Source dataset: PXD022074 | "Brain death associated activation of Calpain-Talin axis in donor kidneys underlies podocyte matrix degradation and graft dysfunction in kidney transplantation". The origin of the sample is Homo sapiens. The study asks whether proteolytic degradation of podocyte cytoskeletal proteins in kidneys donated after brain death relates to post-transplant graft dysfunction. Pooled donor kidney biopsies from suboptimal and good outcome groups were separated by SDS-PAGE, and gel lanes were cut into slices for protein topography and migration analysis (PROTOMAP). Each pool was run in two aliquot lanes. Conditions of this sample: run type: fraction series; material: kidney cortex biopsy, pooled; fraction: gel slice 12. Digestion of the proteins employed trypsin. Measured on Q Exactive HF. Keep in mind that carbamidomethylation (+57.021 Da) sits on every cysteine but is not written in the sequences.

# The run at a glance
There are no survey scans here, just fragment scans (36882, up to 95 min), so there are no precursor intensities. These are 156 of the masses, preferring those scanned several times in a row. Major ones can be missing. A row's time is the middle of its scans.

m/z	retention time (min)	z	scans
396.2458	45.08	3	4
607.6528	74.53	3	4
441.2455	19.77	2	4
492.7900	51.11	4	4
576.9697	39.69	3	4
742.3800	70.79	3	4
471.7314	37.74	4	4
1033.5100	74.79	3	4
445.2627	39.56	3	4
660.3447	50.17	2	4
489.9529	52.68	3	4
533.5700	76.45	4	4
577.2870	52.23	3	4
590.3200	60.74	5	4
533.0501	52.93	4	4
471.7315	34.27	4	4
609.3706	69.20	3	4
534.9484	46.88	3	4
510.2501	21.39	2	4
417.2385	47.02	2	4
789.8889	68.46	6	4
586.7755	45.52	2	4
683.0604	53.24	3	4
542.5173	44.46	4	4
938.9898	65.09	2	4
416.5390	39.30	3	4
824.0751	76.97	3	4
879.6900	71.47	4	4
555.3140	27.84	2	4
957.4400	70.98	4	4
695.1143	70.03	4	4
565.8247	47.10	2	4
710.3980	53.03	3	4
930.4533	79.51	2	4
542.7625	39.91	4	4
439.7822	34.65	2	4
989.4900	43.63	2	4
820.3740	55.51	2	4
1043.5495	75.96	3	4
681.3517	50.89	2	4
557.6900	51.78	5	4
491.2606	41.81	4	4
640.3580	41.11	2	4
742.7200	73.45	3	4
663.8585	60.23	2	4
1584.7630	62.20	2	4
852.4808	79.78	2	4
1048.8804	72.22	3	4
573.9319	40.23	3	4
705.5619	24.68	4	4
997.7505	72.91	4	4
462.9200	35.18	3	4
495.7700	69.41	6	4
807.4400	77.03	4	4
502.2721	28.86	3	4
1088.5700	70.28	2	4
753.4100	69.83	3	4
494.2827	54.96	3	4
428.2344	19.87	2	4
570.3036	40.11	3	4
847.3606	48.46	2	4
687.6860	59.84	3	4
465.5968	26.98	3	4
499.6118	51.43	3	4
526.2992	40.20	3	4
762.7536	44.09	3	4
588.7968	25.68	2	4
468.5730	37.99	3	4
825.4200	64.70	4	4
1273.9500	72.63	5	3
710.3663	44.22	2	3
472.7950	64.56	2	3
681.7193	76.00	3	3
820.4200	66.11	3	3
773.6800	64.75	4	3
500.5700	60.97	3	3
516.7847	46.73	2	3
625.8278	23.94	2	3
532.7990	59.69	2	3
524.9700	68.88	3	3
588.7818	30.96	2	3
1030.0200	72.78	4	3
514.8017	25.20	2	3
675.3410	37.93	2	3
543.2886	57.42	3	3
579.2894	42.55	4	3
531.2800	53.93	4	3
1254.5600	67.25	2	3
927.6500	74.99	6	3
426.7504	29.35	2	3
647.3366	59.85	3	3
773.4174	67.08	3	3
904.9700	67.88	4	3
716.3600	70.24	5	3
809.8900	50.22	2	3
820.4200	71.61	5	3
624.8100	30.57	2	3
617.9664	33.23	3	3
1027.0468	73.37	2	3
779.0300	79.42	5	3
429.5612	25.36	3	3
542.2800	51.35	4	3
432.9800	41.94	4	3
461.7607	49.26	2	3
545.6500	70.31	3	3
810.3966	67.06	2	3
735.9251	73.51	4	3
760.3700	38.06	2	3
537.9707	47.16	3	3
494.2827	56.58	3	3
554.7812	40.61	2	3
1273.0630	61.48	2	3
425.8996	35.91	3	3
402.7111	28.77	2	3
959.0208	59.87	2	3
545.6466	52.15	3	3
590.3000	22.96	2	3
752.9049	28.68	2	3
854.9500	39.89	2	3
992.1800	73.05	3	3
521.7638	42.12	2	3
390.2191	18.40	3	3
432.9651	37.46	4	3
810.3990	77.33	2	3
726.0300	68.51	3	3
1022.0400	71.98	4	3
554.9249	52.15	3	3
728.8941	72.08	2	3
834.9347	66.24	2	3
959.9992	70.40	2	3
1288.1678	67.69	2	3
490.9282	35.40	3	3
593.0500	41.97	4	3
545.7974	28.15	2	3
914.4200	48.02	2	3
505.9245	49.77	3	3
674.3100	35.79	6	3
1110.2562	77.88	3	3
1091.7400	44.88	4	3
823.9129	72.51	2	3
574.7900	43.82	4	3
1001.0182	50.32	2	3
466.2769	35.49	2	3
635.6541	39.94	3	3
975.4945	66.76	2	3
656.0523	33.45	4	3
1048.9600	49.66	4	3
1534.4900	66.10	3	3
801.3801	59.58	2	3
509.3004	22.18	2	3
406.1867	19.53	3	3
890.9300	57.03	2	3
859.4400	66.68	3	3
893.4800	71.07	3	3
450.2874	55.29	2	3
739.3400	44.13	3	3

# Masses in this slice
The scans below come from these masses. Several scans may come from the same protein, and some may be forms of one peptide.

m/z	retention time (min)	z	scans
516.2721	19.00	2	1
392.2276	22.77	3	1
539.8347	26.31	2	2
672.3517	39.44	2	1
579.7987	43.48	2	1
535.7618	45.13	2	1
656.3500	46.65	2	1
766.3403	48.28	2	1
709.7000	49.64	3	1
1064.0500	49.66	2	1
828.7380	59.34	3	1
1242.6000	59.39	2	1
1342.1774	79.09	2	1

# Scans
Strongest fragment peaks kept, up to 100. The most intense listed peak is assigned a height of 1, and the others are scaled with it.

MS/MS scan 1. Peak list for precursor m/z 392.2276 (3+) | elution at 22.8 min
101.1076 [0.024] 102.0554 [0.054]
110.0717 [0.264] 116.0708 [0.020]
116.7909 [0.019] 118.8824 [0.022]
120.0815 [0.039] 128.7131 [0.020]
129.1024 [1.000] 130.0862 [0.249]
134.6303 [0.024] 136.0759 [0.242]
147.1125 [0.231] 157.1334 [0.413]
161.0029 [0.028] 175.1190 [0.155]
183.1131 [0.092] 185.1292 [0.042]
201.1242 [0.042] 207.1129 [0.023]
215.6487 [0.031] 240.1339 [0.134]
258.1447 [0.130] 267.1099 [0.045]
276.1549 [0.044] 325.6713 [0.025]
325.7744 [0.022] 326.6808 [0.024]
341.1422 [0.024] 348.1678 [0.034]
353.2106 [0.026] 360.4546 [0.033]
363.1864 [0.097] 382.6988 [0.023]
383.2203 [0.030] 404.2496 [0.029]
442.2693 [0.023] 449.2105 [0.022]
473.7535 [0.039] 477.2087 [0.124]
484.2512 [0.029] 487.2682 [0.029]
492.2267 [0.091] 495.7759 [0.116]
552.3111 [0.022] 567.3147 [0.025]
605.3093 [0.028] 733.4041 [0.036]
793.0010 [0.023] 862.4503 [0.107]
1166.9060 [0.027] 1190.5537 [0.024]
Assigned peaks: K immonium 101.1076; E immonium 102.0554; y1-H2O 129.1024; y1-NH3 130.0862; y1 147.1125; a2 157.1334; b2 185.1292; y2-H2O 258.1447; y2 276.1549; y3 363.1864; b4 442.2693; y8-NH3(2+) 487.2682; y4 492.2267; y8(2+) 495.7759; y9(2+) 552.3111; y5 605.3093; y6 733.4041; y7 862.4503
Potential peptides:
1. ALKEKIESEK, 99%
Protein: UV excision repair protein RAD23 homolog B (RAD23B, P54727)

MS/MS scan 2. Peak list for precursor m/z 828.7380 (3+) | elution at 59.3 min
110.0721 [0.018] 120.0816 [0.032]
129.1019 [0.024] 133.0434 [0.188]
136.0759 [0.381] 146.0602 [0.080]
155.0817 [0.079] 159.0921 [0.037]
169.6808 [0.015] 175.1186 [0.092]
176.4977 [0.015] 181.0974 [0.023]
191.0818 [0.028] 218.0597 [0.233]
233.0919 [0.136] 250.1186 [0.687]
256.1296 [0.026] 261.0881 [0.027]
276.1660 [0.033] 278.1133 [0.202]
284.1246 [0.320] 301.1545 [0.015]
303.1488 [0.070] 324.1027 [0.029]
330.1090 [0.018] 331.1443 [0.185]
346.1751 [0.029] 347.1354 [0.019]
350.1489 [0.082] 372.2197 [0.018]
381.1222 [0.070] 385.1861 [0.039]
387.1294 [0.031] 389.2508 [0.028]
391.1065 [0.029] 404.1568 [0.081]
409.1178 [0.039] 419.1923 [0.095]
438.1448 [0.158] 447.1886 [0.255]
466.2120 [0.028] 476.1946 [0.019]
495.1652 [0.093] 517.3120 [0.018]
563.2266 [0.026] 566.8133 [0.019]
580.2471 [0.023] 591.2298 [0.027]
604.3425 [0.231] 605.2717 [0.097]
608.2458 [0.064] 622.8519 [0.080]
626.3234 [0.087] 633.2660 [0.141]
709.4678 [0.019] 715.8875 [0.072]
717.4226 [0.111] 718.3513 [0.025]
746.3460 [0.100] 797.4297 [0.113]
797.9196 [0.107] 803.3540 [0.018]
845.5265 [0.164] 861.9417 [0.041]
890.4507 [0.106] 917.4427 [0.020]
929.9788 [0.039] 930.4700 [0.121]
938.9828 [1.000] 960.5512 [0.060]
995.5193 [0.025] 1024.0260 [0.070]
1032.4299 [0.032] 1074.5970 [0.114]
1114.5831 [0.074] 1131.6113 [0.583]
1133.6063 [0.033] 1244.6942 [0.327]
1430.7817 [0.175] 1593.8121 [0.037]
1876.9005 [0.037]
Assigned peaks: C(cam) immonium 133.0434; Y immonium 136.0759; internal PG 155.0817; W immonium 159.0921; y1 175.1186; internal CG 218.0597; a2 250.1186; b2-NH3 261.0881; y2 276.1660; b2 278.1133; internal PGE 284.1246; internal YC 324.1027; internal CGL 331.1443; internal YW 350.1489; y3-NH3 372.2197; internal YCG 381.1222; y3 389.2508; b3 438.1448; internal PGEY 447.1886; b4 495.1652; y4 517.3120; b5-NH3 591.2298; y5 604.3425; b5 608.2458; y11(2+) 622.8519; internal PGEYW 633.2660; y12(2+) 715.8875; y6 717.4226; internal PGEYWL 746.3460; y13(2+) 797.4297; y7 845.5265; y14(2+) 861.9417; y15(2+) 890.4507; y16-H2O(2+) 929.9788; y16-NH3(2+) 930.4700; y16(2+) 938.9828; y8 960.5512; y17(2+) 995.5193; y18(2+) 1024.0260; y9 1074.5970; y10-NH3 1114.5831; y10 1131.6113; y11 1244.6942; y12 1430.7817; y13 1593.8121
Potential peptides:
1. NYCGLPGEYWLGNDKISQLTR, 99%
Protein: Fibrinogen beta chain (FGB, P02675)

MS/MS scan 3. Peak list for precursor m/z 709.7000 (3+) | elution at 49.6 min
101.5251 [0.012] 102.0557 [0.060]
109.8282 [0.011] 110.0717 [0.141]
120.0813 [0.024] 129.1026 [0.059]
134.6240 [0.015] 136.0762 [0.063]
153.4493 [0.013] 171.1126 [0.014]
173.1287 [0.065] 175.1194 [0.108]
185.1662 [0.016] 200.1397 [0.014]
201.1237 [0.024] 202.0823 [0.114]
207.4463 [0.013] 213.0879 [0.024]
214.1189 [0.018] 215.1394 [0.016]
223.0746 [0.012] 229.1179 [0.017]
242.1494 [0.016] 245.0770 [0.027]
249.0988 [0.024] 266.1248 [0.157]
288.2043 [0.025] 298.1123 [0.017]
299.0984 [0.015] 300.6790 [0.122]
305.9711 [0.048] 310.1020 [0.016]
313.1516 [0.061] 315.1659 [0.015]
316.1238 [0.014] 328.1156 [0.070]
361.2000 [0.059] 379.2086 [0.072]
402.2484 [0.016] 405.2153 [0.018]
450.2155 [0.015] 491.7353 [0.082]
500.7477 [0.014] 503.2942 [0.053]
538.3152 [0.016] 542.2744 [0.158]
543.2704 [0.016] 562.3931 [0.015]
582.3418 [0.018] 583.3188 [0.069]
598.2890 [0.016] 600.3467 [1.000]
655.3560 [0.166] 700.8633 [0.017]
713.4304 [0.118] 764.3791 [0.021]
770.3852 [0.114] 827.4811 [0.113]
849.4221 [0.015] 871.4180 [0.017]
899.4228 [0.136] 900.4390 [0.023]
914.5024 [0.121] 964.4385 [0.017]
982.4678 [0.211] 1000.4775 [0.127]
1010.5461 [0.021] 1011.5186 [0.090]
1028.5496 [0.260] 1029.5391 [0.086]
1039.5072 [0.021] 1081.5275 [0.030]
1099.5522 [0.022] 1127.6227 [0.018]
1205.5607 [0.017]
Assigned peaks: E immonium 102.0557; H immonium 110.0717; Y immonium 136.0762; internal TV-CO 173.1287; y1 175.1194; internal TV 201.1237; internal NS 202.0823; internal VN 214.1189; internal ID 229.1179; internal QL 242.1494; internal DE 245.0770; b2-NH3 249.0988; b2 266.1248; y2 288.2043; y5(2+) 300.6790; internal PTN 313.1516; internal TVN 315.1659; internal NSN 316.1238; b3-H2O 361.2000; b3 379.2086; y3 402.2484; internal QLY 405.2153; b7(2+) 450.2155; b8-H2O(2+) 491.7353; b8(2+) 500.7477; y4 503.2942; b4 542.2744; y5-H2O 582.3418; y5-NH3 583.3188; b10-H2O(2+) 598.2890; y5 600.3467; b5 655.3560; y6 713.4304; b13(2+) 764.3791; b6 770.3852; y7 827.4811; b7 899.4228; y8 914.5024; b8-H2O 982.4678; b8 1000.4775; y9-H2O 1010.5461; y9-NH3 1011.5186; y9 1028.5496; b9-H2O 1081.5275; b9 1099.5522; y10 1127.6227
Potential peptides:
1. HQLYIDETVNSNIPTNLR, 99%
Protein: Fibrinogen beta chain (FGB, P02675)

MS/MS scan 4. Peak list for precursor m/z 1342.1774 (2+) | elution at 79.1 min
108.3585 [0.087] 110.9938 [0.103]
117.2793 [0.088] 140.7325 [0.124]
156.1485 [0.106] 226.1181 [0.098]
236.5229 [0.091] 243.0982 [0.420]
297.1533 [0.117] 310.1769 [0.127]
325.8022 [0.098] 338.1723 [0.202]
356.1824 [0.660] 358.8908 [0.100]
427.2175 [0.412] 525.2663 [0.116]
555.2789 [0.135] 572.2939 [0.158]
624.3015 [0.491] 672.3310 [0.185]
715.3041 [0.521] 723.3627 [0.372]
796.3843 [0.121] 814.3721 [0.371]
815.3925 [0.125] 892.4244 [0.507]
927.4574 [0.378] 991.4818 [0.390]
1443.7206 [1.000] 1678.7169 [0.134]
Assigned peaks: internal PQ 226.1181; b2 243.0982; y2 310.1769; b3-H2O 338.1723; b3 356.1824; b4 427.2175; y4 525.2663; b5 555.2789; y5 672.3310; b6 715.3041; b7 814.3721; y7 892.4244; b8 927.4574; y8 991.4818; y12 1443.7206
Potential peptides:
1. [+42.0106]-EALAQCVLAEIPQQVVGYFNTYK, 90%
Protein: Copine-3 (CPNE3, O75131)

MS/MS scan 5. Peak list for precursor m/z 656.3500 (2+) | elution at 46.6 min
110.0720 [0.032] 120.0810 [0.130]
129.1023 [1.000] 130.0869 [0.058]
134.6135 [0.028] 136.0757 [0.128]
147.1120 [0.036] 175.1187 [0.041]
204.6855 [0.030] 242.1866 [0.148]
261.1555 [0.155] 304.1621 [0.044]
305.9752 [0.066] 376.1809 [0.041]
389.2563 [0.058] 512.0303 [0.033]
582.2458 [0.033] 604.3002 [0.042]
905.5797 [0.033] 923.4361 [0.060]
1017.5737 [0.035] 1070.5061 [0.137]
Assigned peaks: F immonium 120.0810; y1-H2O 129.1023; y1-NH3 130.0869; Y immonium 136.0757; y1 147.1120; b2 242.1866; y2 261.1555; internal FGV 304.1621; y3 376.1809; b3 389.2563; y5 604.3002; y8 923.4361; y9 1070.5061
Potential peptides:
1. LKFGVYDIDNK, 99%
Protein: Copine-3 (CPNE3, O75131)

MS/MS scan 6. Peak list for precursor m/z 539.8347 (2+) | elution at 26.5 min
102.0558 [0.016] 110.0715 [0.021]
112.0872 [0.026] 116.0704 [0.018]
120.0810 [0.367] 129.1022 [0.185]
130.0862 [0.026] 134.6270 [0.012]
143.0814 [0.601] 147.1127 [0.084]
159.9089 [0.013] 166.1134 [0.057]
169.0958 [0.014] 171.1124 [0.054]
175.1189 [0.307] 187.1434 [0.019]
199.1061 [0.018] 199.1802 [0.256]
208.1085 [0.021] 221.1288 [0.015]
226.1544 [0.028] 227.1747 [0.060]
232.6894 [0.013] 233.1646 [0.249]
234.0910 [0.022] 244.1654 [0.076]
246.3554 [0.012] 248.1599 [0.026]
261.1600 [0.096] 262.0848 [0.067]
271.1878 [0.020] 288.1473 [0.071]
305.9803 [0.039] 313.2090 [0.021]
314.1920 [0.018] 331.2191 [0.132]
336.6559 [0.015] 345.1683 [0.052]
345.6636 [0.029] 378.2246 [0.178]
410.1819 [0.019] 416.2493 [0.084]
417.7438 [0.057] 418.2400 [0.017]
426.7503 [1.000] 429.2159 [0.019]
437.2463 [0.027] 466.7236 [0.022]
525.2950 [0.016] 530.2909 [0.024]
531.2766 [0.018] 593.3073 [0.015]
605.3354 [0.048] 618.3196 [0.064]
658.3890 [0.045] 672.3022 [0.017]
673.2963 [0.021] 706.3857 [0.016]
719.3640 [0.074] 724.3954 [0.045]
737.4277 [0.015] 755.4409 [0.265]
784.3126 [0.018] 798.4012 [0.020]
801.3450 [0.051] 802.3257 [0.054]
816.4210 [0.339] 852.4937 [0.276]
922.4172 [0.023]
Assigned peaks: y1-H2O 129.1022; y1-NH3 130.0862; y1 147.1127; a2 199.1802; b2 227.1747; y2 248.1599; y7(2+) 378.2246; y4 416.2493; y8-H2O(2+) 417.7438; y8-NH3(2+) 418.2400; y8(2+) 426.7503; y5 530.2909; y6 658.3890; y7-H2O 737.4277; y7 755.4409; y8 852.4937
Potential peptides:
1. LLPPKNPATK, 99%
Protein: Copine-3 (CPNE3, O75131)

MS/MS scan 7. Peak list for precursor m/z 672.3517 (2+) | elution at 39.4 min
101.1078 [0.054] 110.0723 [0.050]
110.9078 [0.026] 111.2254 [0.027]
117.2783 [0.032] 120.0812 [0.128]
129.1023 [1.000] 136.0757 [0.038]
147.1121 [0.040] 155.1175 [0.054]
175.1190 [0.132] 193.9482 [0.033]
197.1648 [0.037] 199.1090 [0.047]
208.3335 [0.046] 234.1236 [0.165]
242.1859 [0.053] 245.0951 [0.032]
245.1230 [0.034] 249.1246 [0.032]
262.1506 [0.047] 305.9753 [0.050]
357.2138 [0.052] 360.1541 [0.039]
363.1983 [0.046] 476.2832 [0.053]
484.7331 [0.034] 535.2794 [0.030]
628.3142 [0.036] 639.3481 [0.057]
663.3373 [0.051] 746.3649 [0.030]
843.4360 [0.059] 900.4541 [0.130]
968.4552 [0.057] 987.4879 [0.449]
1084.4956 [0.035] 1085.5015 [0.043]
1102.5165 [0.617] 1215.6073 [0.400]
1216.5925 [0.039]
Assigned peaks: a1 101.1078; F immonium 120.0812; Y immonium 136.0757; y1 175.1190; b2 242.1859; y2-NH3 245.1230; y2 262.1506; b3 357.2138; y3 363.1983; y4 476.2832; y5 639.3481; y7 843.4360; y8 900.4541; y9 987.4879; y10-H2O 1084.4956; y10-NH3 1085.5015; y10 1102.5165; y11 1215.6073
Potential peptides:
1. KLDSGGFYITSR, 99%
Protein: Proto-oncogene tyrosine-protein kinase Src (SRC, P12931)

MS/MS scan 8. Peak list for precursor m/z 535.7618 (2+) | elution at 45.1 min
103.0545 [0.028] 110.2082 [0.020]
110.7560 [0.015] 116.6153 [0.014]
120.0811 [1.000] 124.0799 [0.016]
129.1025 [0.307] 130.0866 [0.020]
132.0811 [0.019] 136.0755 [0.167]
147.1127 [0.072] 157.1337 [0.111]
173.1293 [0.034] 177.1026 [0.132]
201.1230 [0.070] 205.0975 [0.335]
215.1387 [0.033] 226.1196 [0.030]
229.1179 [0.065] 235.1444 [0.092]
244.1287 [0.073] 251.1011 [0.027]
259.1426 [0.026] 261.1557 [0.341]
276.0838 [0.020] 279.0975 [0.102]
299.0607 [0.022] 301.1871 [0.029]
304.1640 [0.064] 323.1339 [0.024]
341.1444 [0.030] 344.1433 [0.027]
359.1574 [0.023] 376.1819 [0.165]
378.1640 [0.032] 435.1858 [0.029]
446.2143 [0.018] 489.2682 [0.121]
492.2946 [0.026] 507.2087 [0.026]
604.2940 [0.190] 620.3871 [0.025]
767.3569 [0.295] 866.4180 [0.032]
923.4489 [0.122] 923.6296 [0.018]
Relative to scan 5, this peptide measures about 241.18 Da lighter. The peaks in common include scan 5's y1, y2, y3, y5 and y8.
Assigned peaks: F immonium 120.0811; y1-H2O 129.1025; y1-NH3 130.0866; Y immonium 136.0755; y1 147.1127; a2 177.1026; internal DI-CO 201.1230; b2 205.0975; internal DI 229.1179; y2-NH3 244.1287; internal YD-CO 251.1011; y2 261.1557; internal YD 279.0975; b3 304.1640; internal DID 344.1433; y3-NH3 359.1574; y3 376.1819; internal VYD 378.1640; internal GVYD 435.1858; y4 489.2682; internal YDID 507.2087; y5 604.2940; y6 767.3569; y7 866.4180; y8 923.4489
Potential peptides:
1. FGVYDIDNK, 99%
Protein: Copine-3 (CPNE3, O75131)

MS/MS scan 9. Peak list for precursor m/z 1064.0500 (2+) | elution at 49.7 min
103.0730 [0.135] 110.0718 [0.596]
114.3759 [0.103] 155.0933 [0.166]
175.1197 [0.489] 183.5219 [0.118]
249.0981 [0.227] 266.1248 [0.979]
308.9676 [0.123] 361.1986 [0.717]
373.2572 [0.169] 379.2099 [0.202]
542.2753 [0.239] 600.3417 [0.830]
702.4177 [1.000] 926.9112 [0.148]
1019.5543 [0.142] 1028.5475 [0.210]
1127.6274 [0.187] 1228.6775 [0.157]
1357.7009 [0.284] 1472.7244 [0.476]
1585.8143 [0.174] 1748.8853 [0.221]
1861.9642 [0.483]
The same neutral mass as scan 3, at another charge and at about the same time. Shared peaks include that scan's b2, b3, b4, y1, y5, y9 and y10.
Assigned peaks: H immonium 110.0718; y1 175.1197; b2-NH3 249.0981; b2 266.1248; b3-H2O 361.1986; b3 379.2099; b4 542.2753; y5 600.3417; y9 1028.5475; y10 1127.6274; y11 1228.6775; y12 1357.7009; y13 1472.7244; y14 1585.8143; y15 1748.8853; y16 1861.9642
Potential peptides:
1. HQLYIDETVNSNIPTNLR, 99%
Protein: Fibrinogen beta chain (FGB, P02675)

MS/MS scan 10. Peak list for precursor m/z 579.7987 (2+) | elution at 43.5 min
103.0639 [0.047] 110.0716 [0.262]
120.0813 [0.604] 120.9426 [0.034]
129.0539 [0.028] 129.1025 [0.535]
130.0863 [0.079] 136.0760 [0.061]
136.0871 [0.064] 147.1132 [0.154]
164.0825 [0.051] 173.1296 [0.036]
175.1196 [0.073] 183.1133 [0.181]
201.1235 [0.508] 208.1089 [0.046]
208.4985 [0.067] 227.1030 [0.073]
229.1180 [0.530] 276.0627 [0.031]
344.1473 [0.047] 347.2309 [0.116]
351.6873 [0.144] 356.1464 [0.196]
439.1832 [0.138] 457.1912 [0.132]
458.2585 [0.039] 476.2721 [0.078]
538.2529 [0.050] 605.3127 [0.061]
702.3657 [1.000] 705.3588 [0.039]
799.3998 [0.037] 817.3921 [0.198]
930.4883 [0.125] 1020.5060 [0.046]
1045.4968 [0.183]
Assigned peaks: y1-H2O 129.1025; y1-NH3 130.0863; y1 147.1132; a2 201.1235; internal PE 227.1030; b2 229.1180; internal DID 344.1473; y3 347.2309; y6(2+) 351.6873; internal PEE 356.1464; internal PEET 457.1912; y4-H2O 458.2585; y4 476.2721; y5 605.3127; y6 702.3657; y7 817.3921; y8 930.4883; y9 1045.4968
Potential peptides:
1. IDIDPEETVK, 99%
Protein: UV excision repair protein RAD23 homolog B (RAD23B, P54727)

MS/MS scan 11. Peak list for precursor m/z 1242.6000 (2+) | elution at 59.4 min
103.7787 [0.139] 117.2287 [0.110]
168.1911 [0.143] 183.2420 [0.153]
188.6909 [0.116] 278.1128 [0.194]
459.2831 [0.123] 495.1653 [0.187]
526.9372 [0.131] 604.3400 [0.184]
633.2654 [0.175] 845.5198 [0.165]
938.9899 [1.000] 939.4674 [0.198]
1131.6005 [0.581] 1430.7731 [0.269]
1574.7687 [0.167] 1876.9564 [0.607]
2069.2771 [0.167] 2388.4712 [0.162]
Same neutral mass as scan 2, in a different charge state and at about the same time. Shared peaks include that scan's b2, b4, y5, y7, y10 and y12.
Assigned peaks: b2 278.1128; b4 495.1653; y5 604.3400; internal PGEYW 633.2654; y7 845.5198; y10 1131.6005; y12 1430.7731; y16 1876.9564
Potential peptides:
1. NYCGLPGEYWLGNDKISQLTR, 90%
Protein: Fibrinogen beta chain (FGB, P02675)

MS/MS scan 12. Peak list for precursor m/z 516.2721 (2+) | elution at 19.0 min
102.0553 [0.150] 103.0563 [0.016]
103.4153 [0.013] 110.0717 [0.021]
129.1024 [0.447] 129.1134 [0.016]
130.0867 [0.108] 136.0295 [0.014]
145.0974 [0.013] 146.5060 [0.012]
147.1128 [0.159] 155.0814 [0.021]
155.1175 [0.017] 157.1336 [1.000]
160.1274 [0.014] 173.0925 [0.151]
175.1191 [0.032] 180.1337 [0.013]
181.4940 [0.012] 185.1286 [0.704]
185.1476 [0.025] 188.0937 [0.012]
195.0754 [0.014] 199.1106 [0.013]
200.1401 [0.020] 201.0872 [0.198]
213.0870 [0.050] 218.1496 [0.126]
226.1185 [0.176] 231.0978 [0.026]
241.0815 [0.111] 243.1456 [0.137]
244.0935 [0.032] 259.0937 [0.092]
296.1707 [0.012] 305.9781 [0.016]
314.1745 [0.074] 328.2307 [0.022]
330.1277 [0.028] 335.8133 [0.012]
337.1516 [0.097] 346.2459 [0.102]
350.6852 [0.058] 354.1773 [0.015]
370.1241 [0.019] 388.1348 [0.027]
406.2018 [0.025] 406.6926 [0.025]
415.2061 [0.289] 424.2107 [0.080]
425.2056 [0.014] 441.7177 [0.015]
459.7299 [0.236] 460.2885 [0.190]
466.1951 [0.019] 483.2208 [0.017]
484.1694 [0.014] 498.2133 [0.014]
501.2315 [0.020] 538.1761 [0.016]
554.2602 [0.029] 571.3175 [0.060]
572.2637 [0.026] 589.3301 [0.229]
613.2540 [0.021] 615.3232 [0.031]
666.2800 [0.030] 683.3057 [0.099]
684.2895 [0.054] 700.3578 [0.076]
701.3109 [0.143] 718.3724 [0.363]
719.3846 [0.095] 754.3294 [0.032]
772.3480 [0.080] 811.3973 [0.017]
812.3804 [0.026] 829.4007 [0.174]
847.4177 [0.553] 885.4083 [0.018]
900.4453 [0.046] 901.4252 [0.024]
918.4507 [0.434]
Assigned peaks: E immonium 102.0553; y1-H2O 129.1024; y1-NH3 130.0867; y1 147.1128; a2 157.1336; internal AE-CO 173.0925; b2 185.1286; y2-H2O 200.1401; internal AE 201.0872; y2 218.1496; internal EE-CO 231.0978; internal EE-H2O 241.0815; internal NK 243.1456; internal EN 244.0935; internal EE 259.0937; b3 314.1745; internal AEE 330.1277; y3 346.2459; y6-H2O(2+) 350.6852; internal EEE-H2O 370.1241; internal EEE 388.1348; y7-H2O(2+) 415.2061; y7(2+) 424.2107; b4-H2O 425.2056; y8(2+) 459.7299; y4 460.2885; internal EENK 501.2315; y5-H2O 571.3175; b5 572.2637; y5 589.3301; y6-H2O 700.3578; y6 718.3724; y7-H2O 829.4007; y7 847.4177; y8-H2O 900.4453; y8-NH3 901.4252; y8 918.4507
Potential peptides:
1. LAEEENKAK, 99%
Protein: Peptidyl-prolyl cis-trans isomerase FKBP4 (FKBP4, Q02790)

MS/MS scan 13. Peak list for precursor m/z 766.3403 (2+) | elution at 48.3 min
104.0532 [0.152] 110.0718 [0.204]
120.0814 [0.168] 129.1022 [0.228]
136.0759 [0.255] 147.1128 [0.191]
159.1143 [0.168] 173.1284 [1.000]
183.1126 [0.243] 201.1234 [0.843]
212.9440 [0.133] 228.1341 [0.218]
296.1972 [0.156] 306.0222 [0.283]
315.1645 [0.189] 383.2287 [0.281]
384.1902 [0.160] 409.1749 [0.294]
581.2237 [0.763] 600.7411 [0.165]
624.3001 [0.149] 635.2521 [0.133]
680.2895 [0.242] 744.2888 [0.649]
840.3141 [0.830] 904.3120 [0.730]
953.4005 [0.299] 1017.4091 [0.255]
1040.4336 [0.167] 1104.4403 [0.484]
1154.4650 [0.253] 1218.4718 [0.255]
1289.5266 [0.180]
Assigned peaks: M immonium 104.0532; y1-H2O 129.1022; Y immonium 136.0759; y1 147.1128; a2 173.1284; b2-H2O 183.1126; b2 201.1234; internal LN 228.1341; b3-H2O 296.1972; internal SLN 315.1645; y3 409.1749; y5 581.2237; y10-H2O(2+) 600.7411; y6-CH4SO 680.2895; y6 744.2888; y7-CH4SO 840.3141; y7 904.3120; y8-CH4SO 953.4005; y8 1017.4091; y9-CH4SO 1040.4336; y9 1104.4403; y10 1218.4718
Potential peptides:
1. ISLNSLCYGDM[+15.9949]DK, 99%
Protein: Copine-3 (CPNE3, O75131)

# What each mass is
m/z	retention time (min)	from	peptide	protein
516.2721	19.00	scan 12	LAEEENKAK	FKBP4
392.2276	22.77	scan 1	ALKEKIESEK	RAD23B
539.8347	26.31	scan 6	LLPPKNPATK	CPNE3
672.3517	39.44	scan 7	KLDSGGFYITSR	SRC
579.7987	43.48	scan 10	IDIDPEETVK	RAD23B
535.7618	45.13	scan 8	FGVYDIDNK	CPNE3
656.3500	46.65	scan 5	LKFGVYDIDNK	CPNE3
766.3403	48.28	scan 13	ISLNSLCYGDM[+15.9949]DK	CPNE3
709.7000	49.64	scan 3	HQLYIDETVNSNIPTNLR	FGB
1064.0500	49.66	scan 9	HQLYIDETVNSNIPTNLR	FGB
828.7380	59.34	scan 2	NYCGLPGEYWLGNDKISQLTR	FGB
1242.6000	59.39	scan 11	NYCGLPGEYWLGNDKISQLTR	FGB
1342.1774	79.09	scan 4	[+42.0106]-EALAQCVLAEIPQQVVGYFNTYK	CPNE3

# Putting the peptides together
- Scans 1 and 10: 2 peptides of UV excision repair protein RAD23 homolog B (RAD23B, P54727). These scans cover residues 15-34 of its 409 residues.
- Scans 2, 3, 9 and 11: 2 peptides of Fibrinogen beta chain (FGB, P02675). These scans cover residues 179-196 and 314-334 of its 491 residues.
- Scans 4, 5, 6, 8 and 13: 5 peptides of Copine-3 (CPNE3, O75131). These scans cover residues 75-85, 196-208 and 501-533 of its 537 residues.